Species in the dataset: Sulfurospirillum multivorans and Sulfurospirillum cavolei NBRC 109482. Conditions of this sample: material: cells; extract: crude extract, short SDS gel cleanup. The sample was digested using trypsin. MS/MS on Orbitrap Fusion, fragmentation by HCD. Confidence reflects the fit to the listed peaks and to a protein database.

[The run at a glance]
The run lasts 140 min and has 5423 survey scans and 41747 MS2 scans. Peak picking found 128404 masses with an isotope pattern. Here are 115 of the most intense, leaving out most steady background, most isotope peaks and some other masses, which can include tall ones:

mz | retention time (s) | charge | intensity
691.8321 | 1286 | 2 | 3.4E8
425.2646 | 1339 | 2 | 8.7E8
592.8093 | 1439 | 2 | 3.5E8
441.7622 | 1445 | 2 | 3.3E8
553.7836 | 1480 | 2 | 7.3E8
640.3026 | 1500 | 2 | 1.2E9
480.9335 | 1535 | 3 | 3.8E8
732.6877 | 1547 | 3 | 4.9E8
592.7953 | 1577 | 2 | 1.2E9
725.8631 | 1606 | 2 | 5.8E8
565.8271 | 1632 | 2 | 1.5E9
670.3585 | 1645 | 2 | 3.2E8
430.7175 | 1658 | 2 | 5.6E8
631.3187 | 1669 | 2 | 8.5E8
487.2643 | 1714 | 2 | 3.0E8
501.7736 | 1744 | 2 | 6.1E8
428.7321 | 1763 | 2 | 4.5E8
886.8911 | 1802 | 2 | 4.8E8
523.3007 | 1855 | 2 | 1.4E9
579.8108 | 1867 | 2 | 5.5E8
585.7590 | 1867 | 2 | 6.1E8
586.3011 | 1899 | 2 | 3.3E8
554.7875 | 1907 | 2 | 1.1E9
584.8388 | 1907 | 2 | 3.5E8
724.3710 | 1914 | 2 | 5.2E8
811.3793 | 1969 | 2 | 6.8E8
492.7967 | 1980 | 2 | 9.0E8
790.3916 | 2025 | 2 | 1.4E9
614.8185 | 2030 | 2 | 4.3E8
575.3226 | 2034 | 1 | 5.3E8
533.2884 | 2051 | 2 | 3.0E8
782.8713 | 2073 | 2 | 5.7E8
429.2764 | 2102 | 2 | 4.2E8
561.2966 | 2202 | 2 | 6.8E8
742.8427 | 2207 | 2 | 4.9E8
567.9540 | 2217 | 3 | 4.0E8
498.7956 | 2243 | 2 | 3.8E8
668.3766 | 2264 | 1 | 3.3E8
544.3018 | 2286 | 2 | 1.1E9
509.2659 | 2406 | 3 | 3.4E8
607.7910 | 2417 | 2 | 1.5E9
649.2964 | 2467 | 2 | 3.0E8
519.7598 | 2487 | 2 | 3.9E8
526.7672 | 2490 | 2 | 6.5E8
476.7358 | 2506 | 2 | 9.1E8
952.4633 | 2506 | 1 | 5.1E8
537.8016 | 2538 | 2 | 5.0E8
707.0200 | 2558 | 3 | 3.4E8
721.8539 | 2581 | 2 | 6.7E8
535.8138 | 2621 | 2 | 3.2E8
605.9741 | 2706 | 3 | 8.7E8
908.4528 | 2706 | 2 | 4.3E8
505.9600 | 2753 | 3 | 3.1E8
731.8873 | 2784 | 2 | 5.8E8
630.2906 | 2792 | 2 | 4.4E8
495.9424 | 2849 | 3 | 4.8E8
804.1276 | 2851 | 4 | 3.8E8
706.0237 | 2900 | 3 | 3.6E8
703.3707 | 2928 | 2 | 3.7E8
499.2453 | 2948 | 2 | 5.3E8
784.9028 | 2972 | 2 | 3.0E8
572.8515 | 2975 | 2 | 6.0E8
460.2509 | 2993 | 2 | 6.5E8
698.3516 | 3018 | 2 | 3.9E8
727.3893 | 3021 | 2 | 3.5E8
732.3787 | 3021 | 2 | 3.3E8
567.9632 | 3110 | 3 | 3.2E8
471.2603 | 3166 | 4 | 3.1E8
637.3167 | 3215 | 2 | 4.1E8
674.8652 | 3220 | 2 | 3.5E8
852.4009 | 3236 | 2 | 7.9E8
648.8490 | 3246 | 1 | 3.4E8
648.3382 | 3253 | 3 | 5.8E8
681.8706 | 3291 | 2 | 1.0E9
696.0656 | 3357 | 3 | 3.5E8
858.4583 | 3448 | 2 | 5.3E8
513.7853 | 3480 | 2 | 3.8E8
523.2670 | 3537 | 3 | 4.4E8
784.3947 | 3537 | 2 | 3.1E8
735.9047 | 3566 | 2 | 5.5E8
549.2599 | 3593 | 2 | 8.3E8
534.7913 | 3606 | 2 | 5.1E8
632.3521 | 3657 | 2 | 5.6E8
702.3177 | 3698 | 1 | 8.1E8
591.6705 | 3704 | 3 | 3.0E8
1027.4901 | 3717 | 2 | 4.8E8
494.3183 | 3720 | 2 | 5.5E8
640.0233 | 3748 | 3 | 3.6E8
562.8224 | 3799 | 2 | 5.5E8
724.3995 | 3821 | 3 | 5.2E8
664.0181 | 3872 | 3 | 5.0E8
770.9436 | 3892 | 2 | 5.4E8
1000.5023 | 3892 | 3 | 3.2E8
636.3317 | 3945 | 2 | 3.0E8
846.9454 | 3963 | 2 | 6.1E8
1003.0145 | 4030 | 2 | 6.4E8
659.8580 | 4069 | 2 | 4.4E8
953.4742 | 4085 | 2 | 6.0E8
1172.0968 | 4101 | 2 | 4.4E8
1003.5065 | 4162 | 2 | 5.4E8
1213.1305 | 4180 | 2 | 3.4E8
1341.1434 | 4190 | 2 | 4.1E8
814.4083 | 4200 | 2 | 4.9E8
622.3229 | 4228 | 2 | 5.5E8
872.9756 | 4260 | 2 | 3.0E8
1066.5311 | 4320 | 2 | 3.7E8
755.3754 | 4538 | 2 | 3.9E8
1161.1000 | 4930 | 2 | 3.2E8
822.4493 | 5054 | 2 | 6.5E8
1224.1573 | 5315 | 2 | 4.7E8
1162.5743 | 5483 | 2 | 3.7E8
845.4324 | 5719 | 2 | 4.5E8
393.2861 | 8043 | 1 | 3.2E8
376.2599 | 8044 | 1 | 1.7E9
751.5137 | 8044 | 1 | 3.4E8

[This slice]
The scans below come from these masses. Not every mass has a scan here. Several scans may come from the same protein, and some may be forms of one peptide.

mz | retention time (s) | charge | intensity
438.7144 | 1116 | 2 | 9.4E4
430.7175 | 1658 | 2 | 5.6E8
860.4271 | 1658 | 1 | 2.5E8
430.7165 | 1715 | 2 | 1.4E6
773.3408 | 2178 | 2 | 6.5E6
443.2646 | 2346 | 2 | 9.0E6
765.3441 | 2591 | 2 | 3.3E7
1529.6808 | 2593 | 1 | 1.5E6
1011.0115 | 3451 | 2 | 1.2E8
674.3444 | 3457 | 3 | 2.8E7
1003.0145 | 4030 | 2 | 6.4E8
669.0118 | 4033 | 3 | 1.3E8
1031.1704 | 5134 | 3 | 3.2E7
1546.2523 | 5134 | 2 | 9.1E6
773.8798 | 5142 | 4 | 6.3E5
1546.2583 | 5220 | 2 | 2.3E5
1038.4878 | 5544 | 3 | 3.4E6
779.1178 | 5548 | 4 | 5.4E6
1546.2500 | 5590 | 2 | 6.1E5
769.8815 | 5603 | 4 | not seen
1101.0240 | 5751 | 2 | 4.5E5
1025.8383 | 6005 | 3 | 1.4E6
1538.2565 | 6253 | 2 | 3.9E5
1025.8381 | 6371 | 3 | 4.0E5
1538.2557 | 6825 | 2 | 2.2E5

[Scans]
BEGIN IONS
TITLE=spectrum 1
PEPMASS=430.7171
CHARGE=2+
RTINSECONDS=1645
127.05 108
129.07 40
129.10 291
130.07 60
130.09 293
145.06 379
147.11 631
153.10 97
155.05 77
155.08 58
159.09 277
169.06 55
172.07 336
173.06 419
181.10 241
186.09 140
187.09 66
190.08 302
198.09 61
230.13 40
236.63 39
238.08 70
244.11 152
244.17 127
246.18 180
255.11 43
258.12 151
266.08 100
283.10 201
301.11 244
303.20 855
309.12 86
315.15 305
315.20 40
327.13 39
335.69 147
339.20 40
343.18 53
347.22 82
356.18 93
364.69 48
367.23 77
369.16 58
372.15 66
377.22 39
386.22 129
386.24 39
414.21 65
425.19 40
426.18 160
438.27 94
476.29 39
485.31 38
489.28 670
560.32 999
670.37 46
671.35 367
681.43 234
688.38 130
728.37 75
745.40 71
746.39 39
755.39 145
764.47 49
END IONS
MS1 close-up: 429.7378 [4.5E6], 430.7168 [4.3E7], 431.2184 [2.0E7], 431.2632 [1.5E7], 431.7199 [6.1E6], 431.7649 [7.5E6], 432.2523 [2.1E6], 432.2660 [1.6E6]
Assignments: 147.11 (y1 +K); 246.18 (y2 +V); 303.20 (y3 +G); 489.28 (y4 +W); 560.32 (y5 +A); 688.38 (y6 +Q); 745.40 (y7 +G); 173.06 (b2 +DG); 301.11 (b3 +Q); 372.15 (b4 +A); 129.10 (y1-H2O); 130.09 (y1-NH3); 236.63 (y4-NH3++); 671.35 (y6-NH3); 728.37 (y7-NH3); 364.69 (y7-NH3++); 155.05 (b2-H2O); 283.10 (b3-H2O); 145.06 (a2); 186.09 (internal GQ); 230.13 (internal AW-CO); 244.11 (internal WG); 258.12 (internal AW); 315.15 (internal AWG); 343.18 (internal WGV); 414.21 (internal AWGV); 159.09 (imm(W))
Putative peptide: DGQAWGVK
Chance of being right: 0.99
Could also be: n/a
From: Porin (SMUL_3013, A0AA86DZD5)

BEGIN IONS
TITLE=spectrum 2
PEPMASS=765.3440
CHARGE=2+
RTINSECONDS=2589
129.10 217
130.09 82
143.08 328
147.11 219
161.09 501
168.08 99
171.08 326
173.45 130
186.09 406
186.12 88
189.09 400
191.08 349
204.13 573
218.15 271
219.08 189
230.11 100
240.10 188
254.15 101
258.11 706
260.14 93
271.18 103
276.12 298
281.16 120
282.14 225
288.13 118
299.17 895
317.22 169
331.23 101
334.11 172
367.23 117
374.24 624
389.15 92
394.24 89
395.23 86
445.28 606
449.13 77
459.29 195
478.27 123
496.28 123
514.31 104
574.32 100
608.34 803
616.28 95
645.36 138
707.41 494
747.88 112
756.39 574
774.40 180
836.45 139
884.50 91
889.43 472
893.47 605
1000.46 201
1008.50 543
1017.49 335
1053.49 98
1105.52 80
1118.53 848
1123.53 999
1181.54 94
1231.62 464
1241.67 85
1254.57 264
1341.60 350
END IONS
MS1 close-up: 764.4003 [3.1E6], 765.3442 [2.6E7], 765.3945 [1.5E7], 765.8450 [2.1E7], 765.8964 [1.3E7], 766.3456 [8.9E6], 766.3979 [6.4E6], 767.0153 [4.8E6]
Assignments: 147.11 (y1 +K); 204.13 (y2 +G); 317.22 (y3 +L); 374.24 (y4 +G); 445.28 (y5 +A); 608.34 (y6 +Y); 707.41 (y7 +V); 836.45 (y8 +E); 893.47 (y9 +G); 1008.50 (y10 +D); 1123.53 (y11 +D); 1254.57 (y12 +M); 1341.60 (y13 +S); 189.09 (b2 +TS); 276.12 (b3 +S); 129.10 (y1-H2O); 130.09 (y1-NH3); 186.12 (y2-H2O); 1105.52 (y11-H2O); 171.08 (b2-H2O); 258.11 (b3-H2O); 389.15 (b4-H2O); 161.09 (a2); 191.08 (internal SM-CO); 219.08 (internal SM); 299.17 (internal AGLG); 334.11 (internal SMD); 449.13 (internal SMDD)
Putative peptide: TSSMDDGEVYAGLGK
Chance of being right: 0.99
Could also be: n/a
From: Porin (SMUL_3013, A0AA86DZD5)

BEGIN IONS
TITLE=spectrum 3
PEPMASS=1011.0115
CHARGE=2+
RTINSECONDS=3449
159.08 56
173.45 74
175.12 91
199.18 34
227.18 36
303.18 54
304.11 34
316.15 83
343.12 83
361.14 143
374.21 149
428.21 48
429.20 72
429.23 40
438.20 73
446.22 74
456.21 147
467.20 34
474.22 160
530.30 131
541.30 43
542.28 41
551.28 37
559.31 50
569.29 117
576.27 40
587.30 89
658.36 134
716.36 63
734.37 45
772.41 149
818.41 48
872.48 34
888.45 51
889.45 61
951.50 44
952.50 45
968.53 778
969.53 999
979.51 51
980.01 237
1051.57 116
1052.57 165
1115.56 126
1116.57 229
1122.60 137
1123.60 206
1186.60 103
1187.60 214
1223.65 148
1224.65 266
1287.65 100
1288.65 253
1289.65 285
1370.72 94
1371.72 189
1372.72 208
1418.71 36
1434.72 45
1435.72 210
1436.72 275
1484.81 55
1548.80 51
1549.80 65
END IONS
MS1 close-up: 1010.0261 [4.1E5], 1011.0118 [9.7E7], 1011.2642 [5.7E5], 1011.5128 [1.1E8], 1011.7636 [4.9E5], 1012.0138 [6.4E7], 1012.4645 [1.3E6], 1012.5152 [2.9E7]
Assignments: 175.12 (y1 +R); 303.18 (y2 +Q); 374.21 (y3 +A); 530.30 (y5 +GV); 658.36 (y7 +GA); 772.41 (y8 +N); 968.53 (y10 +PV); 1115.56 (y11 +M(ox)); 1186.60 (y12 +A); 1287.65 (y13 +T); 1434.72 (y14 +F); 159.08 (b2 +GT); 361.14 (b4 +SD); 474.22 (b5 +L); 587.30 (b6 +L); 734.37 (b7 +F); 951.50 (y10-NH3); 1051.57 (y11-CH4SO); 1122.60 (y12-CH4SO); 1223.65 (y13-CH4SO); 1370.72 (y14-CH4SO); 343.12 (b4-H2O); 456.21 (b5-H2O); 569.29 (b6-H2O); 716.36 (b7-H2O); 446.22 (a5); 559.31 (a6); 304.11 (internal TSD); 316.15 (internal SDL); 429.23 (internal SDLL); 467.20 (internal FTAM(ox)); 952.50 (y10-NH3 isotope)
Putative peptide: GTSDLLFTAM(ox)PVNGAGVAQR
Chance of being right: 0.99
Could also be: n/a
From: Porin (SMUL_3013, A0AA86DZD5)

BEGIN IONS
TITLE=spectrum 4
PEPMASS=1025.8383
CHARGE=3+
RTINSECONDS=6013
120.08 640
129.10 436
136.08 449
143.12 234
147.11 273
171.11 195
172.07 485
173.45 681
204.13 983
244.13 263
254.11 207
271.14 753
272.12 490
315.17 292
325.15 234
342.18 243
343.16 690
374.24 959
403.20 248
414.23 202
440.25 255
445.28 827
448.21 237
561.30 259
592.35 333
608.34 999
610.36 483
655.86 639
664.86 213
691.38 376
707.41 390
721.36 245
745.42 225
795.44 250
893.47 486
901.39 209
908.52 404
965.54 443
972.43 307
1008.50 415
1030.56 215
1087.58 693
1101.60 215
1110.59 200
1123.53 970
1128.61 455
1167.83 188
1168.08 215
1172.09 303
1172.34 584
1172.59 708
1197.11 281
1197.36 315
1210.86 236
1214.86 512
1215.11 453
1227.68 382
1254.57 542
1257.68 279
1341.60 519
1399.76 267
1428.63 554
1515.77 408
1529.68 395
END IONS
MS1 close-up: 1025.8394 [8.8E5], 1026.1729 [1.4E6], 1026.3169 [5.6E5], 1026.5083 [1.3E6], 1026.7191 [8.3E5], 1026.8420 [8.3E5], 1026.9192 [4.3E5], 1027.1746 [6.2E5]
Against scan 2, this peptide measures about 1545.82 Da heavier. Recurring here: that scan's y5, y6, y7, y9, y10, y11, y12 and y13.
Assignments: 147.11 (y1 +K); 204.13 (y2 +G); 374.24 (y4 +GL); 445.28 (y5 +A); 608.34 (y6 +Y); 707.41 (y7 +V); 893.47 (y9 +GE); 1008.50 (y10 +D); 1123.53 (y11 +D); 1254.57 (y12 +M); 1341.60 (y13 +S); 1428.63 (y14 +S); 1529.68 (y15 +T); 440.25 (b5); 610.36 (b7 +GL); 795.44 (b9 +GQ); 908.52 (b10 +L); 965.54 (b11 +G); 1128.61 (b12 +Y); 1227.68 (b13 +V); 1399.76 (b15 +TA); 129.10 (y1-H2O); 592.35 (b7-H2O); 1110.59 (b12-H2O); 143.12 (internal LG-CO); 171.11 (internal LG); 120.08 (imm(F)); 136.08 (imm(Y))
Putative peptide: ATGPLGLGQLGYVTAFTSSMDDGEVYAGLGK
Chance of being right: 0.99
Could also be: n/a
From: Porin (SMUL_3013, A0AA86DZD5)

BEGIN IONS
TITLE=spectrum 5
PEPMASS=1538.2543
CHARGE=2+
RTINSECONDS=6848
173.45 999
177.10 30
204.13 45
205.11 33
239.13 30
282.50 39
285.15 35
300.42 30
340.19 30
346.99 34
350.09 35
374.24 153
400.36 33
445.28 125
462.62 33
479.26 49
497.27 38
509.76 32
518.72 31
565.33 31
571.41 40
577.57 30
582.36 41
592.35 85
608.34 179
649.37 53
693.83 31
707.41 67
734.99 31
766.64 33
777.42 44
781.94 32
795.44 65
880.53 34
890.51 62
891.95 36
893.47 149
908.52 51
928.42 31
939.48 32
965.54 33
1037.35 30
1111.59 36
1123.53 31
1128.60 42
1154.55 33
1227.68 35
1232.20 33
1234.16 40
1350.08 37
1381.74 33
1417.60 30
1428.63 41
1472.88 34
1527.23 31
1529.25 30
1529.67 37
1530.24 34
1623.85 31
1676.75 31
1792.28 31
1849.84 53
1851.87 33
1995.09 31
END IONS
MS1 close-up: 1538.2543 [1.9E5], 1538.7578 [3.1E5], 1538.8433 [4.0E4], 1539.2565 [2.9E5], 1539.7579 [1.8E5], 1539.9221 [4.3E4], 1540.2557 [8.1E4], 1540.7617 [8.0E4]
The same neutral mass as scan 4, at another charge, but 14 min later. The peaks in common include that scan's y4, y5, y6, y7, y9, y11, y14 and y15.
Assignments: 204.13 (y2 +GK); 374.24 (y4 +GL); 445.28 (y5 +A); 608.34 (y6 +Y); 707.41 (y7 +V); 893.47 (y9 +GE); 1123.53 (y11 +DD); 1428.63 (y14 +SSM); 1529.67 (y15 +T); 1676.75 (y16 +F); 497.27 (b6); 795.44 (b9 +LGQ); 908.52 (b10 +L); 965.54 (b11 +G); 1128.60 (b12 +Y); 1227.68 (b13 +V); 479.26 (b6-H2O); 592.35 (b7-H2O); 649.37 (b8-H2O); 777.42 (b9-H2O); 890.51 (b10-H2O); 1381.74 (b15-H2O); 880.53 (a10); 1529.25 (precursor-H2O++)
Putative peptide: ATGPLGLGQLGYVTAFTSSMDDGEVYAGLGK
Chance of being right: 0.99
Could also be: n/a
From: Porin (SMUL_3013, A0AA86DZD5)

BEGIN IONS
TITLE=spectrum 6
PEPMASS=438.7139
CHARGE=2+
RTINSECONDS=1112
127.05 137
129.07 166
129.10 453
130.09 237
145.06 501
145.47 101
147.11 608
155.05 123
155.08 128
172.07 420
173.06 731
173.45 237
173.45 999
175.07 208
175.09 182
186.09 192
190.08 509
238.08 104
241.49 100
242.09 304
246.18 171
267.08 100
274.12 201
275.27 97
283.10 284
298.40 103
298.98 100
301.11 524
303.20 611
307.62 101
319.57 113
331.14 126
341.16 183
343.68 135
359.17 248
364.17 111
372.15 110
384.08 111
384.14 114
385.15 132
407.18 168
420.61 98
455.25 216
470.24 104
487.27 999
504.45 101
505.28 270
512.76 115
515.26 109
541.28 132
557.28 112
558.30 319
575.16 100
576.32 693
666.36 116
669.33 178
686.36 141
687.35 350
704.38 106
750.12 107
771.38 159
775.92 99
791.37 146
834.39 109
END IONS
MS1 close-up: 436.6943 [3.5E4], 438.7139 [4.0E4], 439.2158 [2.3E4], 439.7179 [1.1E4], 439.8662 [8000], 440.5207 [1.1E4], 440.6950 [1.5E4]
Against scan 1, the neutral mass is about 15.99 Da heavier. Shared peaks include scan 1's b2, b3, b4, y1, y2 and y3. Shifted by that mass: scan 1's y4 to 505.28, y5 to 576.32, y6 to 704.38.
Assignments: 147.11 (y1 +K); 246.18 (y2 +V); 303.20 (y3 +G); 505.28 (y4 +W(ox)); 576.32 (y5 +A); 704.38 (y6 +Q); 173.06 (b2 +DG); 301.11 (b3 +Q); 372.15 (b4 +A); 129.10 (y1-H2O); 130.09 (y1-NH3); 487.27 (y4-H2O); 687.35 (y6-NH3); 155.05 (b2-H2O); 283.10 (b3-H2O); 145.06 (a2); 331.14 (internal AW(ox)G); 359.17 (internal W(ox)GV)
Putative peptide: DGQAW(ox)GVK
Chance of being right: 0.90
Could also be: n/a
From: Porin (SMUL_3013, A0AA86DZD5)

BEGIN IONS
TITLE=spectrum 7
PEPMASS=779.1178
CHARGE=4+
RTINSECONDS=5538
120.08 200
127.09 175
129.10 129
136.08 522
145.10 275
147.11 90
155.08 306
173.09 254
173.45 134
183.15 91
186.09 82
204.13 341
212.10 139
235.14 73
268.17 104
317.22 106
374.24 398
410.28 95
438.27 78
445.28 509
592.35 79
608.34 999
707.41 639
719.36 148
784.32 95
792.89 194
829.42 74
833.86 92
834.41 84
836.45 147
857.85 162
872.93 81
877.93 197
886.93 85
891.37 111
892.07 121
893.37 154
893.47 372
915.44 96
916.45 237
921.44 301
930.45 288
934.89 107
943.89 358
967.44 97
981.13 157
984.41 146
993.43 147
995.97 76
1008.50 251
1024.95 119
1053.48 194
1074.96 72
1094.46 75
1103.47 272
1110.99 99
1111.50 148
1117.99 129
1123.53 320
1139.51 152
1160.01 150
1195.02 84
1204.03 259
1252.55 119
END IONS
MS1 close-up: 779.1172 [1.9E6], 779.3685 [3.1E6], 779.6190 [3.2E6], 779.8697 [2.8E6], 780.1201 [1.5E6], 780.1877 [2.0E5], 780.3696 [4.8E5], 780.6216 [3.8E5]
Relative to scan 5, the neutral mass is about 37.95 Da heavier. Shared peaks include scan 5's y2, y4, y5, y6, y7 and y9.
Assignments: 147.11 (y1 +K); 204.13 (y2 +G); 317.22 (y3 +L); 374.24 (y4 +G); 445.28 (y5 +A); 608.34 (y6 +Y); 707.41 (y7 +V); 836.45 (y8 +E); 893.47 (y9 +G); 1008.50 (y10 +D); 784.32 (y15++); 857.85 (y16++ +F); 893.37 (y17++ +A); 943.89 (y18++ +T); 993.43 (y19++ +V); 1074.96 (y20++ +Y); 1103.47 (y21++ +G); 1160.01 (y22++ +L); 1252.55 (y24++ +GQ); 173.09 (b2 +AT); 129.10 (y1-H2O); 934.89 (y18-H2O++); 1094.46 (y21-H2O++); 155.08 (b2-H2O); 212.10 (b3-H2O); 592.35 (b7-H2O); 145.10 (a2); 186.09 (internal GQ); 268.17 (internal GPL); 438.27 (internal PLGLG); 120.08 (imm(F)); 136.08 (imm(Y))
Putative peptide: ATGPLGLGQLGYVTAFTSSMDDGEVYAGLGK with a calcium ion in place of two protons (+37.947 Da); the site is not settled
Chance of being right: 0.90
Could also be: n/a
From: Porin (SMUL_3013, A0AA86DZD5)

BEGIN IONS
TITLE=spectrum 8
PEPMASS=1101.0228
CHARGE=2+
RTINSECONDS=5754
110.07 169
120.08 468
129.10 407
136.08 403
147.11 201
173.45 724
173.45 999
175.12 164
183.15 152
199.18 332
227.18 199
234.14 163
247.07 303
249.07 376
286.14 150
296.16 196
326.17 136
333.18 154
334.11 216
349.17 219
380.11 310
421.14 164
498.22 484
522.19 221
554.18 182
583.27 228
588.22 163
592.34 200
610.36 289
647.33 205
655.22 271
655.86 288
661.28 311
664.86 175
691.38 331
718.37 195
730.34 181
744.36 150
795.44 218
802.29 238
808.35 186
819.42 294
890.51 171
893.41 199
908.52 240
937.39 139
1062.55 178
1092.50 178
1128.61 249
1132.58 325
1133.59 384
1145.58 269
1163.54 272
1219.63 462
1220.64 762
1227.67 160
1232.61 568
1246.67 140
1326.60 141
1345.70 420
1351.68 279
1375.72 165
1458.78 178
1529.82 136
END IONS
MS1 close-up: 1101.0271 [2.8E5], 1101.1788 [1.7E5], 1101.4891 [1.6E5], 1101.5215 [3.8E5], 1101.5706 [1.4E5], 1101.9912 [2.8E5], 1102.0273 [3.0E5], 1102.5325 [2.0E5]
Against scan 4, the neutral mass is about 874.46 Da lighter. The peaks in common include scan 4's b7, b9, b10, b12 and b13. Moved by the same mass: scan 4's y11 to 249.07 (y2 here), y12 to 380.11 (y3 here), y14 to 554.18 (y5 here), y15 to 655.22 (y6 here).
Assignments: 249.07 (y2 +DD); 380.11 (y3 +M); 554.18 (y5 +SS); 655.22 (y6 +T); 802.29 (y7 +F); 610.36 (b7); 795.44 (b9 +GQ); 908.52 (b10 +L); 1128.61 (b12 +GY); 1227.67 (b13 +V); 592.34 (b7-H2O); 890.51 (b10-H2O); 1092.50 (precursor-NH3++); 334.11 (internal SMD); 421.14 (internal SSMD); 120.08 (imm(F)); 136.08 (imm(Y))
Putative peptide: ATGPLGLGQLGYVTAFTSSMDD
Chance of being right: 0.90
Could also be: n/a
From: Porin (SMUL_3013, A0AA86DZD5)

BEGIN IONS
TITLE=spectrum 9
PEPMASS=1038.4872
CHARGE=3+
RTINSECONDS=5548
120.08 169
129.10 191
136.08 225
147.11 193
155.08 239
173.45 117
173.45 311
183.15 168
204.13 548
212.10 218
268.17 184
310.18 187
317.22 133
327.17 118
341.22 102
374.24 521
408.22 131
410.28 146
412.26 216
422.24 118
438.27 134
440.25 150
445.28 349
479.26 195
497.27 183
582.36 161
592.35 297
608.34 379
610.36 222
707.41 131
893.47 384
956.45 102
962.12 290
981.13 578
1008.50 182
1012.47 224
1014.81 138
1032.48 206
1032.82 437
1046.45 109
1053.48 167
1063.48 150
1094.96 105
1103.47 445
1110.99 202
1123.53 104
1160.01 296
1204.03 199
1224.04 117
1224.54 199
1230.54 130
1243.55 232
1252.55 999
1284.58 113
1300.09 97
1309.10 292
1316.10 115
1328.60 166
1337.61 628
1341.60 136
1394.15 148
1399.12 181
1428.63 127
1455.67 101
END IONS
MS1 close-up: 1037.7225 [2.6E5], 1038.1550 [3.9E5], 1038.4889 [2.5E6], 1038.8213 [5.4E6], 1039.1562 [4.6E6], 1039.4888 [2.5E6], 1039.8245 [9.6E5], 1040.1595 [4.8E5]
Assignments: nothing assigned
Putative peptide: unknown

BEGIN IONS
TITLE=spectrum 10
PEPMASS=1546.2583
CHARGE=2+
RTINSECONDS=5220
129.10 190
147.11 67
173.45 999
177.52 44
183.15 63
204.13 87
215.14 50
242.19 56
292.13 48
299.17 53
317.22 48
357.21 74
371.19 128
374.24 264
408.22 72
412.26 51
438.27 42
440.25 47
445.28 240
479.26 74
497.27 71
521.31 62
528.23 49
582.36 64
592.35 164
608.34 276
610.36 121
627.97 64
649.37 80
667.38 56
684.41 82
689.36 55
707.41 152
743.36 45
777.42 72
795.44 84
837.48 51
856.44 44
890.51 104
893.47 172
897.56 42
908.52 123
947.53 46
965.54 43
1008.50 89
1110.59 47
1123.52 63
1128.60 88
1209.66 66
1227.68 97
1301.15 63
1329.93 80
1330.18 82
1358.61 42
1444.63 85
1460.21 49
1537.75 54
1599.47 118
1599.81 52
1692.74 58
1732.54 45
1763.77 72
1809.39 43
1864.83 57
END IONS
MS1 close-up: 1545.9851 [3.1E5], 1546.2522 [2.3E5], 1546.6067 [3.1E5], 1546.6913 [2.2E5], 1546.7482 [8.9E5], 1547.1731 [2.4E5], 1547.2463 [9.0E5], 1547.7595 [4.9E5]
Against scan 5, the neutral mass is about 16.01 Da heavier. Recurring here: scan 5's b13, y2, y4, y5, y6, y7, y9 and y11. Shifted by that mass: that scan's y14 to 1444.63, y16 to 1692.74.
Assignments: 147.11 (y1 +K); 204.13 (y2 +G); 317.22 (y3 +L); 374.24 (y4 +G); 445.28 (y5 +A); 608.34 (y6 +Y); 707.41 (y7 +V); 893.47 (y9 +GE); 1008.50 (y10 +D); 1123.52 (y11 +D); 1444.63 (y14 +SSM(ox)); 1692.74 (y16 +FT); 1763.77 (y17 +A); 1864.83 (y18 +T); 1460.21 (y29++); 440.25 (b5); 497.27 (b6 +G); 610.36 (b7 +L); 667.38 (b8 +G); 795.44 (b9 +Q); 908.52 (b10 +L); 965.54 (b11 +G); 1128.60 (b12 +Y); 1227.68 (b13 +V); 129.10 (y1-H2O); 357.21 (y4-NH3); 479.26 (b6-H2O); 592.35 (b7-H2O); 649.37 (b8-H2O); 777.42 (b9-H2O); 890.51 (b10-H2O); 947.53 (b11-H2O); 1110.59 (b12-H2O); 1209.66 (b13-H2O); 412.26 (a5); 582.36 (a7); 1537.75 (precursor-NH3++); 292.13 (internal YAG); 299.17 (internal LGQ); 438.27 (internal PLGLG)
Putative peptide: ATGPLGLGQLGYVTAFTSSM(ox)DDGEVYAGLGK
Chance of being right: 0.99
Could also be: n/a
From: Porin (SMUL_3013, A0AA86DZD5)

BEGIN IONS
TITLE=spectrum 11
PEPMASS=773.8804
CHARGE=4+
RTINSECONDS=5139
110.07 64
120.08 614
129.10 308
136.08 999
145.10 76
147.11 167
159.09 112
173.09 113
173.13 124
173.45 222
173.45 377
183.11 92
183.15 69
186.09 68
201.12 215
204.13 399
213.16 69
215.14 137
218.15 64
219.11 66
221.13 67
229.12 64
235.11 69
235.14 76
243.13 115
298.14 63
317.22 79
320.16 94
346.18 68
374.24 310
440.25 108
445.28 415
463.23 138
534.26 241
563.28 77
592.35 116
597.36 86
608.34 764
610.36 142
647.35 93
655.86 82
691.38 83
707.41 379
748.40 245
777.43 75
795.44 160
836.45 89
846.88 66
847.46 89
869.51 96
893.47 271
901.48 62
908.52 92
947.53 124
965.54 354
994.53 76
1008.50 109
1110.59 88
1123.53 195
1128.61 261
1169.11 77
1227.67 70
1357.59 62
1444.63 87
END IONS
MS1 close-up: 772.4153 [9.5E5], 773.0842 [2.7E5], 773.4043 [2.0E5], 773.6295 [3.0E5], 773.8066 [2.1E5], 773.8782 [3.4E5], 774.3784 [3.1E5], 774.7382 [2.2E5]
Assignments: 147.11 (y1 +K); 204.13 (y2 +G); 317.22 (y3 +L); 374.24 (y4 +G); 445.28 (y5 +A); 608.34 (y6 +Y); 707.41 (y7 +V); 836.45 (y8 +E); 893.47 (y9 +G); 1008.50 (y10 +D); 1123.53 (y11 +D); 1357.59 (y13 +SM(ox)); 1444.63 (y14 +S); 846.88 (y16++ +FT); 173.09 (b2 +AT); 440.25 (b5 +GPL); 610.36 (b7 +GL); 795.44 (b9 +GQ); 908.52 (b10 +L); 965.54 (b11 +G); 1128.61 (b12 +Y); 1227.67 (b13 +V); 129.10 (y1-H2O); 592.35 (b7-H2O); 777.43 (b9-H2O); 947.53 (b11-H2O); 1110.59 (b12-H2O); 145.10 (a2); 173.13 (internal VT-CO); 183.11 (internal VT-H2O); 186.09 (internal GQ); 201.12 (internal VT); 219.11 (internal AF); 229.12 (internal EV); 235.11 (internal YA); 320.16 (internal GYV); 120.08 (imm(F)); 136.08 (imm(Y))
Putative peptide: ATGPLGLGQLGYVTAFTSSM(ox)DDGEVYAGLGK at M+1
Chance of being right: 0.99
Could also be: n/a
From: Porin (SMUL_3013, A0AA86DZD5)

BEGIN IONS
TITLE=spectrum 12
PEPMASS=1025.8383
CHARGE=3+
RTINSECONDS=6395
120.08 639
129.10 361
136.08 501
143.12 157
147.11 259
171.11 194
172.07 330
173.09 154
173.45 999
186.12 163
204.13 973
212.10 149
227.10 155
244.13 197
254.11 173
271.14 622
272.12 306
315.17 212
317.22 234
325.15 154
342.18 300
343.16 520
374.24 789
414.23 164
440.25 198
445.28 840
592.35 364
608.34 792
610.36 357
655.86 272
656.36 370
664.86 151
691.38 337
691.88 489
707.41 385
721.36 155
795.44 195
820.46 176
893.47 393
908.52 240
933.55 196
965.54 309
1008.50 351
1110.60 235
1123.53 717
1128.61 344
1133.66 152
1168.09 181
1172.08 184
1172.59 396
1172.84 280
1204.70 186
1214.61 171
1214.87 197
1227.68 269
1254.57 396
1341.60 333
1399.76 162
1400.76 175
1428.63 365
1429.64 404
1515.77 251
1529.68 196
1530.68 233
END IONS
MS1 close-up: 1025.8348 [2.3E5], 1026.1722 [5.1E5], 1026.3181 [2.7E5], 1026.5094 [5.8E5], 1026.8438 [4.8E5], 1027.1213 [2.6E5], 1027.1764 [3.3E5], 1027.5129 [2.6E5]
Same precursor as scan 4, but 6 min later. Recurring here: that scan's y7, y9, y10, y11, y12, y13, y14 and y15.
Assignments: 147.11 (y1 +K); 204.13 (y2 +G); 317.22 (y3 +L); 374.24 (y4 +G); 445.28 (y5 +A); 608.34 (y6 +Y); 707.41 (y7 +V); 893.47 (y9 +GE); 1008.50 (y10 +D); 1123.53 (y11 +D); 1254.57 (y12 +M); 1341.60 (y13 +S); 1428.63 (y14 +S); 1529.68 (y15 +T); 173.09 (b2 +AT); 440.25 (b5 +GPL); 610.36 (b7 +GL); 795.44 (b9 +GQ); 908.52 (b10 +L); 965.54 (b11 +G); 1128.61 (b12 +Y); 1227.68 (b13 +V); 1399.76 (b15 +TA); 129.10 (y1-H2O); 186.12 (y2-H2O); 212.10 (b3-H2O); 592.35 (b7-H2O); 1110.60 (b12-H2O); 143.12 (internal LG-CO); 171.11 (internal LG); 120.08 (imm(F)); 136.08 (imm(Y)); 1400.76 (b15 isotope); 1429.64 (y14 isotope); 1530.68 (y15 isotope)
Putative peptide: ATGPLGLGQLGYVTAFTSSMDDGEVYAGLGK
Chance of being right: 0.99
Could also be: n/a
From: Porin (SMUL_3013, A0AA86DZD5)

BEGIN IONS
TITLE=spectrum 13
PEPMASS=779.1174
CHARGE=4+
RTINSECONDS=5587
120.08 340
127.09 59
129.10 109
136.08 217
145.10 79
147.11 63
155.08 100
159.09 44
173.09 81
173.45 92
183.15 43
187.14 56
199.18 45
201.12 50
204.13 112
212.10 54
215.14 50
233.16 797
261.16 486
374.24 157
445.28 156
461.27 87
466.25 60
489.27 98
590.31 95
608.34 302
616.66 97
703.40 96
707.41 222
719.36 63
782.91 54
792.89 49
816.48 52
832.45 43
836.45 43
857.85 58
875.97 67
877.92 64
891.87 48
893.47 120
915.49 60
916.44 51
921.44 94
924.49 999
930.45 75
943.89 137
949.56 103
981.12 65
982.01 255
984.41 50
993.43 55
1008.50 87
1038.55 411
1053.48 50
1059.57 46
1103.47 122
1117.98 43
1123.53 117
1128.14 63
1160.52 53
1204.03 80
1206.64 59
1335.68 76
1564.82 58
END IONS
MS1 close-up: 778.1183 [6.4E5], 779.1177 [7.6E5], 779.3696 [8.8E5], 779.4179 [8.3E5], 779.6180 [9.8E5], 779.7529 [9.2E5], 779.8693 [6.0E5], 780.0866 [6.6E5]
Assignments: 147.11 (y1 +K); 204.13 (y2 +G); 374.24 (y4 +GL); 445.28 (y5 +A); 608.34 (y6 +Y); 707.41 (y7 +V); 836.45 (y8 +E); 893.47 (y9 +G); 1008.50 (y10 +D); 857.85 (y16++); 943.89 (y18++ +TA); 993.43 (y19++ +V); 1103.47 (y21++ +GY); 173.09 (b2 +AT); 129.10 (y1-H2O); 155.08 (b2-H2O); 212.10 (b3-H2O); 145.10 (a2); 120.08 (imm(F)); 136.08 (imm(Y))
Putative peptide: ATGPLGLGQLGYVTAFTSSMDDGEVYAGLGK with a calcium ion in place of two protons (+37.947 Da) (unlocalised)
Chance of being right: 0.40
Could also be: none of these (confidence 0.60)
From: Porin (SMUL_3013, A0AA86DZD5), if the peptide is right

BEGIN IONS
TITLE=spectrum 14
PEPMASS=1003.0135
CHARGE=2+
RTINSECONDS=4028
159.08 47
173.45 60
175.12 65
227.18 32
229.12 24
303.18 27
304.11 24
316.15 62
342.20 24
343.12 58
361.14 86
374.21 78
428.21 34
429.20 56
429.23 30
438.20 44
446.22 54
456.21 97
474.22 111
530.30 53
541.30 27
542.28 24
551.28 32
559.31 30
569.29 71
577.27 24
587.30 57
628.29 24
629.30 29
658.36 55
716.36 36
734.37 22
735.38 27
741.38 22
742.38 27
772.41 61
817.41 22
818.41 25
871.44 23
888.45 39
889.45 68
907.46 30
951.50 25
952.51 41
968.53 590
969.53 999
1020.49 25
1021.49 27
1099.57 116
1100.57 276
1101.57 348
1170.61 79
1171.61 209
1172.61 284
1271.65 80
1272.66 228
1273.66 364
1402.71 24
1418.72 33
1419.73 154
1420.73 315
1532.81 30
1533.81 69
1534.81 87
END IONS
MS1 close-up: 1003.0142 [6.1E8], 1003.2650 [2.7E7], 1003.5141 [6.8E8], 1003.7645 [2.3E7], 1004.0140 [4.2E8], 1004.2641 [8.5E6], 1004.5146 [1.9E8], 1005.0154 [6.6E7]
Compared with scan 3, this peptide measures about 16.00 Da lighter. The peaks in common include that scan's b7, y1, y2, y3, y5, y7, y8 and y10. Shifted by that mass: scan 3's y11 to 1099.57, y12 to 1170.61, y13 to 1271.65, y14 to 1418.72.
Assignments: 175.12 (y1 +R); 303.18 (y2 +Q); 374.21 (y3 +A); 530.30 (y5 +GV); 658.36 (y7 +GA); 772.41 (y8 +N); 968.53 (y10 +PV); 1099.57 (y11 +M); 1170.61 (y12 +A); 1271.65 (y13 +T); 1418.72 (y14 +F); 159.08 (b2 +GT); 361.14 (b4 +SD); 474.22 (b5 +L); 587.30 (b6 +L); 734.37 (b7 +F); 951.50 (y10-NH3); 343.12 (b4-H2O); 456.21 (b5-H2O); 569.29 (b6-H2O); 716.36 (b7-H2O); 817.41 (b8-H2O); 888.45 (b9-H2O); 446.22 (a5); 559.31 (a6); 304.11 (internal TSD); 316.15 (internal SDL); 342.20 (internal DLL); 429.23 (internal SDLL)
Putative peptide: GTSDLLFTAMPVNGAGVAQR
Chance of being right: 0.99
Could also be: n/a
From: Porin (SMUL_3013, A0AA86DZD5)

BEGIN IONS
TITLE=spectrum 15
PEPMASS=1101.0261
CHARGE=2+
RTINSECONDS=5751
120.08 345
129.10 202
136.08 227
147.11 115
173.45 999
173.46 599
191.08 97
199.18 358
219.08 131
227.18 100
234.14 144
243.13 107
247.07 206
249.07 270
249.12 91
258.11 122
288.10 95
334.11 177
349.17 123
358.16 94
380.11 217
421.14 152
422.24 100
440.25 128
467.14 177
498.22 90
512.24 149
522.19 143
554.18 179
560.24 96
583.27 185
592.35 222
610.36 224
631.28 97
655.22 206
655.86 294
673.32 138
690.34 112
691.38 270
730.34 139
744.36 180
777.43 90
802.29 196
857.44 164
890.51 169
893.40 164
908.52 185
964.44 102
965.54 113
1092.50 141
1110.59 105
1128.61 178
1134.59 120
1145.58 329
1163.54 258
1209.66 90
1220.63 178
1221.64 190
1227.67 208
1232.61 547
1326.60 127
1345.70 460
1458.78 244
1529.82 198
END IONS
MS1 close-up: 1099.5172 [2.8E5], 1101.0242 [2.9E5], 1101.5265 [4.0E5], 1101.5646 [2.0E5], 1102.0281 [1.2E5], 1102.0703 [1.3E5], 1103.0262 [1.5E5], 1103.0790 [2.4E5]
Same precursor as scan 8 and at about the same time. Recurring here: scan 8's b10, b12, b13, y2, y3, y5, y6 and y7.
Assignments: 249.07 (y2 +DD); 380.11 (y3 +M); 467.14 (y4 +S); 554.18 (y5 +S); 655.22 (y6 +T); 802.29 (y7 +F); 440.25 (b5); 610.36 (b7 +GL); 908.52 (b10 +GQL); 965.54 (b11 +G); 1128.61 (b12 +Y); 1227.67 (b13 +V); 422.24 (b5-H2O); 592.35 (b7-H2O); 777.43 (b9-H2O); 890.51 (b10-H2O); 1110.59 (b12-H2O); 1209.66 (b13-H2O); 334.11 (internal SMD); 421.14 (internal SSMD); 120.08 (imm(F)); 136.08 (imm(Y))
Putative peptide: ATGPLGLGQLGYVTAFTSSMDD
Chance of being right: 0.99
Could also be: n/a
From: Porin (SMUL_3013, A0AA86DZD5)

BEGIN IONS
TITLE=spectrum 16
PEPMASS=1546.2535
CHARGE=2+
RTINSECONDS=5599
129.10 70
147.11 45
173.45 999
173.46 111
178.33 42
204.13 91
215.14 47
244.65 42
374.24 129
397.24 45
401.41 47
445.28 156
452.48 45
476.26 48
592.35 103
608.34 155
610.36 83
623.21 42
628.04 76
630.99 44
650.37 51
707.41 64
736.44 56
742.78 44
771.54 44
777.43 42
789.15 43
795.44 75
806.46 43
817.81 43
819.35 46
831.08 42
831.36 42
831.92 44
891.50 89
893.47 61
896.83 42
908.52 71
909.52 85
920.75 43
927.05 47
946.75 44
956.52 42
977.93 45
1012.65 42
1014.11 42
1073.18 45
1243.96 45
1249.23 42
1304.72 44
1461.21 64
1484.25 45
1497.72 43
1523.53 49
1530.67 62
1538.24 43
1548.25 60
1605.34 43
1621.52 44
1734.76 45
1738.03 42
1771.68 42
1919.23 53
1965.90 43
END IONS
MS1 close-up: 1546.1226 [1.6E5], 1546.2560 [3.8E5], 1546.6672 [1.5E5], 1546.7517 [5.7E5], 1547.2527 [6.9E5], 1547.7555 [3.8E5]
Same precursor as scan 10, but 6 min later. Recurring here: that scan's b10, y1, y2, y4, y5, y6, y7 and y9.
Assignments: 147.11 (y1 +K); 204.13 (y2 +G); 374.24 (y4 +GL); 445.28 (y5 +A); 608.34 (y6 +Y); 707.41 (y7 +V); 893.47 (y9 +GE); 610.36 (b7); 795.44 (b9 +GQ); 908.52 (b10 +L); 129.10 (y1-H2O); 592.35 (b7-H2O); 777.43 (b9-H2O)
Putative peptide: ATGPLGLGQLGYVTAFTSSM(ox)DDGEVYAGLGK
Chance of being right: 0.90
Could also be: n/a
From: Porin (SMUL_3013, A0AA86DZD5)

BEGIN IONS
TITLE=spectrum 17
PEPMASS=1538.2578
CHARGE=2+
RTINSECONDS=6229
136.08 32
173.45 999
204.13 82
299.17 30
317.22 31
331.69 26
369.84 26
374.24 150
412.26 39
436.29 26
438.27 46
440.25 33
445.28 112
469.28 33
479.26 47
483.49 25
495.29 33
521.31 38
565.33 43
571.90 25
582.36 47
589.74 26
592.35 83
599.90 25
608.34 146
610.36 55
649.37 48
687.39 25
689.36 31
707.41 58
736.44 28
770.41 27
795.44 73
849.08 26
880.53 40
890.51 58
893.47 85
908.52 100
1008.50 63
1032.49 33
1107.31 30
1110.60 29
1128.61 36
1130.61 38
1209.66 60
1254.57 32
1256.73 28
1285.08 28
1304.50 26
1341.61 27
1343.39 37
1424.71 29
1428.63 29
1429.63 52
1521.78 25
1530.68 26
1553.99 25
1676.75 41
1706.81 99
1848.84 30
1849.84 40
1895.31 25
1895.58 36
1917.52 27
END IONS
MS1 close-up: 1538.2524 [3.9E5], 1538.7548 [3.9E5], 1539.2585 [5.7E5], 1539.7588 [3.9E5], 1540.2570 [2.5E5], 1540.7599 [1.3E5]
The same precursor as scan 5, but 10 min earlier. The peaks in common include scan 5's y2, y4, y5, y6, y7, y9, y14 and y16.
Assignments: 204.13 (y2 +GK); 317.22 (y3 +L); 374.24 (y4 +G); 445.28 (y5 +A); 608.34 (y6 +Y); 707.41 (y7 +V); 893.47 (y9 +GE); 1008.50 (y10 +D); 1254.57 (y12 +MD); 1341.61 (y13 +S); 1428.63 (y14 +S); 1676.75 (y16 +FT); 1848.84 (y18 +TA); 440.25 (b5); 610.36 (b7 +GL); 795.44 (b9 +GQ); 908.52 (b10 +L); 1128.61 (b12 +GY); 479.26 (b6-H2O); 592.35 (b7-H2O); 649.37 (b8-H2O); 890.51 (b10-H2O); 1110.60 (b12-H2O); 1209.66 (b13-H2O); 412.26 (a5); 582.36 (a7); 880.53 (a10); 299.17 (internal LGQ); 438.27 (internal PLGLG); 136.08 (imm(Y)); 1849.84 (y18 isotope)
Putative peptide: ATGPLGLGQLGYVTAFTSSMDDGEVYAGLGK
Chance of being right: 0.99
Could also be: n/a
From: Porin (SMUL_3013, A0AA86DZD5)

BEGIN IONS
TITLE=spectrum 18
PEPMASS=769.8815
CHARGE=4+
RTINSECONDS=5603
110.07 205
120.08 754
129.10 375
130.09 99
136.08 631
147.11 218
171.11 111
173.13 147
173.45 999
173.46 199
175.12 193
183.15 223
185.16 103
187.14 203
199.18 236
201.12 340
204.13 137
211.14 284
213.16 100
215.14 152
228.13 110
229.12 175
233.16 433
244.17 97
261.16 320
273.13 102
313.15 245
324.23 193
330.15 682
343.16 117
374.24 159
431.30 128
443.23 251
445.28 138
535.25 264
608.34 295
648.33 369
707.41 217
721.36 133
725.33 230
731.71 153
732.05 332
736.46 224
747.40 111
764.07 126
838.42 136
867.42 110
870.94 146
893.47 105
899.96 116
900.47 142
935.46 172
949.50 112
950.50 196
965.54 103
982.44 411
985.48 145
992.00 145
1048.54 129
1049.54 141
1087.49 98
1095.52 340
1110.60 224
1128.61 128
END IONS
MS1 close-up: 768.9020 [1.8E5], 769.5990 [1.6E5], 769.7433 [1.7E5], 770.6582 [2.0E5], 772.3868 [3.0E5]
Assignments: 147.11 (y1 +K); 204.13 (y2 +G); 374.24 (y4 +GL); 445.28 (y5 +A); 608.34 (y6 +Y); 707.41 (y7 +V); 893.47 (y9 +GE); 965.54 (b11); 1128.61 (b12 +Y); 129.10 (y1-H2O); 130.09 (y1-NH3); 1110.60 (b12-H2O); 228.13 (internal GLG); 120.08 (imm(F)); 136.08 (imm(Y))
Putative peptide: ATGPLGLGQLGYVTAFTSSMDDGEVYAGLGK at M+1
Chance of being right: 0.90
Could also be: n/a
From: Porin (SMUL_3013, A0AA86DZD5)

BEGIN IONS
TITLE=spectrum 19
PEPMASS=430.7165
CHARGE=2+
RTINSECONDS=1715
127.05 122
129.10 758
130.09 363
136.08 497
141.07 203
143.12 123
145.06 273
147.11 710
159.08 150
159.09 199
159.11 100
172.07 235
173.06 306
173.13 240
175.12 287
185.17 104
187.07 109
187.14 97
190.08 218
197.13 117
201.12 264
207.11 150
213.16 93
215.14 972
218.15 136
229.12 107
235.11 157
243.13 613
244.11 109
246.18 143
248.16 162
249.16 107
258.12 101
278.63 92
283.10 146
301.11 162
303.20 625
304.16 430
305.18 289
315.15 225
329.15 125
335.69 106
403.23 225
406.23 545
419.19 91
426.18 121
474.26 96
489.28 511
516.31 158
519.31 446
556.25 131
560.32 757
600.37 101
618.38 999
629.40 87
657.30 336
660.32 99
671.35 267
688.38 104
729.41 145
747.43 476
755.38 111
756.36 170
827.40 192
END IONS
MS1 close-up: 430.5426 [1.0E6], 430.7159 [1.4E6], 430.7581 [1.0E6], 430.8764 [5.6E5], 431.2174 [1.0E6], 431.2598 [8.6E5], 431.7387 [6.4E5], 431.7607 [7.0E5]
The same precursor as scan 1. Shared peaks include scan 1's b2, b3, y1, y2, y3, y4, y5 and y6.
Assignments: 147.11 (y1 +K); 246.18 (y2 +V); 303.20 (y3 +G); 489.28 (y4 +W); 560.32 (y5 +A); 688.38 (y6 +Q); 173.06 (b2 +DG); 301.11 (b3 +Q); 129.10 (y1-H2O); 130.09 (y1-NH3); 671.35 (y6-NH3); 283.10 (b3-H2O); 145.06 (a2); 315.15 (internal AWG); 159.09 (imm(W))
Putative peptide: DGQAWGVK
Chance of being right: 0.99
Could also be: n/a
From: Porin (SMUL_3013, A0AA86DZD5)
Probable second peptide in the scan: LEVLTGTK (2+), giving 243.13 (b2); 248.16 (y2); 305.18 (y3); 406.23 (y4); 519.31 (y5); 618.38 (y6); 747.43 (y7)

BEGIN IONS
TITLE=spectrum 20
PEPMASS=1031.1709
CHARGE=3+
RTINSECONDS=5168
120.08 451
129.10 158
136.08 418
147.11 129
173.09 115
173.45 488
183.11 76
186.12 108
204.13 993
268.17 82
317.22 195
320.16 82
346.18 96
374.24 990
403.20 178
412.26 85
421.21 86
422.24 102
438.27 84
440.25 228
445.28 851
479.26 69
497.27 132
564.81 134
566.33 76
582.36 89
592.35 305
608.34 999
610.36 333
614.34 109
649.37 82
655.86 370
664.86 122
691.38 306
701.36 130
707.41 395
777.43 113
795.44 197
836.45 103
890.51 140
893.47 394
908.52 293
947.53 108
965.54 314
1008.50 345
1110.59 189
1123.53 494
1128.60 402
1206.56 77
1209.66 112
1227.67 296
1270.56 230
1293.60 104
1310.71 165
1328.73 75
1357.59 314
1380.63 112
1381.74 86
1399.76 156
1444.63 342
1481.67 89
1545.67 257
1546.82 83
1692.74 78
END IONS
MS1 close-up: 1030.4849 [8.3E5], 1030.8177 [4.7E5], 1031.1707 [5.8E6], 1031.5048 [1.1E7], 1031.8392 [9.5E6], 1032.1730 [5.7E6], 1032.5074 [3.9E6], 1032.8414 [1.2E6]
The same neutral mass as scan 16, in a different charge state, but 7 min earlier. Shared peaks include scan 16's b10, y1, y2, y4, y5, y6, y7 and y9.
Assignments: 147.11 (y1 +K); 204.13 (y2 +G); 317.22 (y3 +L); 374.24 (y4 +G); 445.28 (y5 +A); 608.34 (y6 +Y); 707.41 (y7 +V); 836.45 (y8 +E); 893.47 (y9 +G); 1008.50 (y10 +D); 1123.53 (y11 +D); 1270.56 (y12 +M(ox)); 1357.59 (y13 +S); 1444.63 (y14 +S); 1545.67 (y15 +T); 1692.74 (y16 +F); 173.09 (b2 +AT); 440.25 (b5 +GPL); 497.27 (b6 +G); 610.36 (b7 +L); 795.44 (b9 +GQ); 908.52 (b10 +L); 965.54 (b11 +G); 1128.60 (b12 +Y); 1227.67 (b13 +V); 1328.73 (b14 +T); 1399.76 (b15 +A); 1546.82 (b16 +F); 129.10 (y1-H2O); 186.12 (y2-H2O); 1206.56 (y12-CH4SO); 1293.60 (y13-CH4SO); 1380.63 (y14-CH4SO); 1481.67 (y15-CH4SO); 422.24 (b5-H2O); 479.26 (b6-H2O); 592.35 (b7-H2O); 649.37 (b8-H2O); 777.43 (b9-H2O); 890.51 (b10-H2O); 947.53 (b11-H2O); 1110.59 (b12-H2O); 1209.66 (b13-H2O); 1310.71 (b14-H2O); 1381.74 (b15-H2O); 412.26 (a5); 582.36 (a7); 268.17 (internal GPL); 320.16 (internal GYV); 421.21 (internal GYVT); 438.27 (internal PLGLG); 566.33 (internal PLGLGQ); 120.08 (imm(F)); 136.08 (imm(Y))
Putative peptide: ATGPLGLGQLGYVTAFTSSM(ox)DDGEVYAGLGK
Chance of being right: 0.99
Could also be: n/a
From: Porin (SMUL_3013, A0AA86DZD5)

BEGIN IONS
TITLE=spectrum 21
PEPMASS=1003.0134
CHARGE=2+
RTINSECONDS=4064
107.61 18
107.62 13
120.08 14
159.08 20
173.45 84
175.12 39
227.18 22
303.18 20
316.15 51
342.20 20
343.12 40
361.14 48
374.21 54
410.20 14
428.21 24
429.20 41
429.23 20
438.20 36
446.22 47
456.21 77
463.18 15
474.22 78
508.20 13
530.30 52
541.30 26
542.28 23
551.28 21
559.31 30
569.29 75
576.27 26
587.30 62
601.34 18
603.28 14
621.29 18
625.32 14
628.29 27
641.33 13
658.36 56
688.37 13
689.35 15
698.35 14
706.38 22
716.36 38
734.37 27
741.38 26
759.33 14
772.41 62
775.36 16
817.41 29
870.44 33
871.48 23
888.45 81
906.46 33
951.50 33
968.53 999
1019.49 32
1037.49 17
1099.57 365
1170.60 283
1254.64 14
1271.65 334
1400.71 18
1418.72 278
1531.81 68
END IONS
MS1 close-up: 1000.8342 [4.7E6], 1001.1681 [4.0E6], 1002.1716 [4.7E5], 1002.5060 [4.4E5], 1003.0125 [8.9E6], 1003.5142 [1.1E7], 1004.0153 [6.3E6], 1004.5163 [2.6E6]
The same precursor as scan 14. Recurring here: that scan's y5, y7, y8, y10, y11, y12, y13 and y14.
Assignments: 175.12 (y1 +R); 303.18 (y2 +Q); 374.21 (y3 +A); 530.30 (y5 +GV); 601.34 (y6 +A); 658.36 (y7 +G); 772.41 (y8 +N); 871.48 (y9 +V); 968.53 (y10 +P); 1099.57 (y11 +M); 1170.60 (y12 +A); 1271.65 (y13 +T); 1418.72 (y14 +F); 1531.81 (y15 +L); 159.08 (b2 +GT); 361.14 (b4 +SD); 474.22 (b5 +L); 587.30 (b6 +L); 734.37 (b7 +F); 906.46 (b9 +TA); 1037.49 (b10 +M); 641.33 (y7-NH3); 951.50 (y10-NH3); 1254.64 (y13-NH3); 1400.71 (y14-H2O); 343.12 (b4-H2O); 456.21 (b5-H2O); 569.29 (b6-H2O); 716.36 (b7-H2O); 817.41 (b8-H2O); 888.45 (b9-H2O); 1019.49 (b10-H2O); 446.22 (a5); 559.31 (a6); 706.38 (a7); 227.18 (internal LL); 316.15 (internal SDL); 342.20 (internal DLL); 429.23 (internal SDLL); 120.08 (imm(F))
Putative peptide: GTSDLLFTAMPVNGAGVAQR
Chance of being right: 0.99
Could also be: n/a
From: Porin (SMUL_3013, A0AA86DZD5)

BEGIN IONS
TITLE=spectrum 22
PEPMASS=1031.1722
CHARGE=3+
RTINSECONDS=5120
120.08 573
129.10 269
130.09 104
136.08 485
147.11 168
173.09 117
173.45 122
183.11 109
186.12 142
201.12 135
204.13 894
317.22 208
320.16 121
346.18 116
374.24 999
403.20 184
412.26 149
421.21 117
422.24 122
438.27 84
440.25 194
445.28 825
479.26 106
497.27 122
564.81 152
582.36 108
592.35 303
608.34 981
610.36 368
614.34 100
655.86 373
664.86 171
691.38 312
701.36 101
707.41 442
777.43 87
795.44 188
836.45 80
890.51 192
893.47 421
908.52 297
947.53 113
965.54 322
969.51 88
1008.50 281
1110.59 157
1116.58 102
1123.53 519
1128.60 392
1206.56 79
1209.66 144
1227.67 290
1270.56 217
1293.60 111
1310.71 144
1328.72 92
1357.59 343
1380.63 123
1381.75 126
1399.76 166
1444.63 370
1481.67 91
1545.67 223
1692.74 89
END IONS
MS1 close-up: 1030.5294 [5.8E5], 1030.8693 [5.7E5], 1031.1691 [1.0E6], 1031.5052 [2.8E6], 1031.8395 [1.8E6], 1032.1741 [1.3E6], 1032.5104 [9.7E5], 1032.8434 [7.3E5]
Same neutral mass as scan 16, at another charge, but 8 min earlier. The peaks in common include scan 16's b10, y1, y2, y4, y5, y6, y7 and y9.
Assignments: 147.11 (y1 +K); 204.13 (y2 +G); 317.22 (y3 +L); 374.24 (y4 +G); 445.28 (y5 +A); 608.34 (y6 +Y); 707.41 (y7 +V); 836.45 (y8 +E); 893.47 (y9 +G); 1008.50 (y10 +D); 1123.53 (y11 +D); 1270.56 (y12 +M(ox)); 1357.59 (y13 +S); 1444.63 (y14 +S); 1545.67 (y15 +T); 1692.74 (y16 +F); 173.09 (b2 +AT); 440.25 (b5 +GPL); 497.27 (b6 +G); 610.36 (b7 +L); 795.44 (b9 +GQ); 908.52 (b10 +L); 965.54 (b11 +G); 1128.60 (b12 +Y); 1227.67 (b13 +V); 1328.72 (b14 +T); 1399.76 (b15 +A); 129.10 (y1-H2O); 130.09 (y1-NH3); 186.12 (y2-H2O); 1206.56 (y12-CH4SO); 1293.60 (y13-CH4SO); 1380.63 (y14-CH4SO); 1481.67 (y15-CH4SO); 422.24 (b5-H2O); 479.26 (b6-H2O); 592.35 (b7-H2O); 777.43 (b9-H2O); 890.51 (b10-H2O); 947.53 (b11-H2O); 1110.59 (b12-H2O); 1209.66 (b13-H2O); 1310.71 (b14-H2O); 1381.75 (b15-H2O); 412.26 (a5); 582.36 (a7); 183.11 (internal VT-H2O); 201.12 (internal VT); 320.16 (internal GYV); 421.21 (internal GYVT); 438.27 (internal PLGLG); 120.08 (imm(F)); 136.08 (imm(Y))
Putative peptide: ATGPLGLGQLGYVTAFTSSM(ox)DDGEVYAGLGK
Chance of being right: 0.99
Could also be: n/a
From: Porin (SMUL_3013, A0AA86DZD5)

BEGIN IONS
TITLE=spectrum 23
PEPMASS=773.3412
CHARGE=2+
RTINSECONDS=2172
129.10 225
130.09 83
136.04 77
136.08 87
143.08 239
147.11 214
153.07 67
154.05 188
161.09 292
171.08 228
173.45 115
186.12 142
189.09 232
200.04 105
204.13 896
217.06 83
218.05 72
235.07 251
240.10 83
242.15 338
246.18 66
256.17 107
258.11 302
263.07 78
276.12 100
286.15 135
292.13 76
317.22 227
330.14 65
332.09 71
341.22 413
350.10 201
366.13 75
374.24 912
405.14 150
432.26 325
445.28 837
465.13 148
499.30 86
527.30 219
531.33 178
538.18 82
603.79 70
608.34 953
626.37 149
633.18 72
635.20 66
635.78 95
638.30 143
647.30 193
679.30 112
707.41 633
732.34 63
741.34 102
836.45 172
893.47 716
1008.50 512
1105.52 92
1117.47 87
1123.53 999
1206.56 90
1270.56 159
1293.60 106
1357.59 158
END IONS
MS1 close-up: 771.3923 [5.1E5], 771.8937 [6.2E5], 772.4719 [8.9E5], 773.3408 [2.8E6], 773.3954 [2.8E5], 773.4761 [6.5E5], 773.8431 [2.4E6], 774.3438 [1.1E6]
Against scan 2, this peptide measures about 15.99 Da heavier. Shared peaks include that scan's y4, y5, y6, y7, y8, y9, y10 and y11. Shifted by that mass: that scan's y12 to 1270.56, y13 to 1357.59.
Assignments: 147.11 (y1 +K); 204.13 (y2 +G); 317.22 (y3 +L); 374.24 (y4 +G); 445.28 (y5 +A); 608.34 (y6 +Y); 707.41 (y7 +V); 836.45 (y8 +E); 893.47 (y9 +G); 1008.50 (y10 +D); 1123.53 (y11 +D); 1270.56 (y12 +M(ox)); 635.78 (y12++); 1357.59 (y13 +S); 679.30 (y13++); 189.09 (b2 +TS); 276.12 (b3 +S); 538.18 (b5 +M(ox)D); 129.10 (y1-H2O); 130.09 (y1-NH3); 186.12 (y2-H2O); 1105.52 (y11-H2O); 1206.56 (y12-CH4SO); 603.79 (y12-CH4SO++); 1293.60 (y13-CH4SO); 647.30 (y13-CH4SO++); 171.08 (b2-H2O); 258.11 (b3-H2O); 405.14 (b4-H2O); 635.20 (b6-H2O); 161.09 (a2); 741.34 (precursor-CH4SO++); 217.06 (internal SM(ox)-H2O); 235.07 (internal SM(ox)); 242.15 (internal AGL); 263.07 (internal M(ox)D); 292.13 (internal YAG); 332.09 (internal SM(ox)D-H2O); 350.10 (internal SM(ox)D); 465.13 (internal SM(ox)DD); 136.08 (imm(Y))
Putative peptide: TSSM(ox)DDGEVYAGLGK
Chance of being right: 0.99
Could also be: n/a
From: Porin (SMUL_3013, A0AA86DZD5)

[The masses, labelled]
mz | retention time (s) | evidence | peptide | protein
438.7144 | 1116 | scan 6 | DGQAW(ox)GVK | Porin (A0AA86DZD5)
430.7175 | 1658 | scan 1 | DGQAWGVK | Porin (A0AA86DZD5)
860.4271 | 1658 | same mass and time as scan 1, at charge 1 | DGQAWGVK | Porin (A0AA86DZD5)
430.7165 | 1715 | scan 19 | DGQAWGVK | Porin (A0AA86DZD5)
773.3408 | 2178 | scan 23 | TSSM(ox)DDGEVYAGLGK | Porin (A0AA86DZD5)
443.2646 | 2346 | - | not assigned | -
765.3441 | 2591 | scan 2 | TSSMDDGEVYAGLGK | Porin (A0AA86DZD5)
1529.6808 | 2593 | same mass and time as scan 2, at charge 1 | TSSMDDGEVYAGLGK | Porin (A0AA86DZD5)
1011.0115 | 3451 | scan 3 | GTSDLLFTAM(ox)PVNGAGVAQR | Porin (A0AA86DZD5)
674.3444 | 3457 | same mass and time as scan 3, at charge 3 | GTSDLLFTAM(ox)PVNGAGVAQR | Porin (A0AA86DZD5)
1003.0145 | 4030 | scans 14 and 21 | GTSDLLFTAMPVNGAGVAQR | Porin (A0AA86DZD5)
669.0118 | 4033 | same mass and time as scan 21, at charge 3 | GTSDLLFTAMPVNGAGVAQR | Porin (A0AA86DZD5)
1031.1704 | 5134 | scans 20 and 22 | ATGPLGLGQLGYVTAFTSSM(ox)DDGEVYAGLGK | Porin (A0AA86DZD5)
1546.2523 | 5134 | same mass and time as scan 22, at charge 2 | ATGPLGLGQLGYVTAFTSSM(ox)DDGEVYAGLGK | Porin (A0AA86DZD5)
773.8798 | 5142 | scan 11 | ATGPLGLGQLGYVTAFTSSM(ox)DDGEVYAGLGK at M+1 | Porin (A0AA86DZD5)
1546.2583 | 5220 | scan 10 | ATGPLGLGQLGYVTAFTSSM(ox)DDGEVYAGLGK | Porin (A0AA86DZD5)
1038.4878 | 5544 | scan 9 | not assigned | -
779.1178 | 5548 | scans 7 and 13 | ATGPLGLGQLGYVTAFTSSMDDGEVYAGLGK plus a calcium ion in place of two protons (+37.947 Da), site not determined | Porin (A0AA86DZD5)
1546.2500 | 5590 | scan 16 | ATGPLGLGQLGYVTAFTSSM(ox)DDGEVYAGLGK | Porin (A0AA86DZD5)
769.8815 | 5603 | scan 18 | ATGPLGLGQLGYVTAFTSSMDDGEVYAGLGK at M+1 | Porin (A0AA86DZD5)
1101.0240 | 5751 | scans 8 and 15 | ATGPLGLGQLGYVTAFTSSMDD | Porin (A0AA86DZD5)
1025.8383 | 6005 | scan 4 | ATGPLGLGQLGYVTAFTSSMDDGEVYAGLGK | Porin (A0AA86DZD5)
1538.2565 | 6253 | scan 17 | ATGPLGLGQLGYVTAFTSSMDDGEVYAGLGK | Porin (A0AA86DZD5)
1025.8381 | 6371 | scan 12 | ATGPLGLGQLGYVTAFTSSMDDGEVYAGLGK | Porin (A0AA86DZD5)
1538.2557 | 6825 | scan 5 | ATGPLGLGQLGYVTAFTSSMDDGEVYAGLGK | Porin (A0AA86DZD5)

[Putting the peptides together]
- Scans 1, 2, 3, 4, 5, 6, 7, 8, 10, 11, 12, 14, 15, 16, 17, 18, 19, 20, 21, 22 and 23: 5 peptides of Porin (SMUL_3013, A0AA86DZD5). These scans cover residues 261-319 of its 416 residues. Scan 13 may belong here too.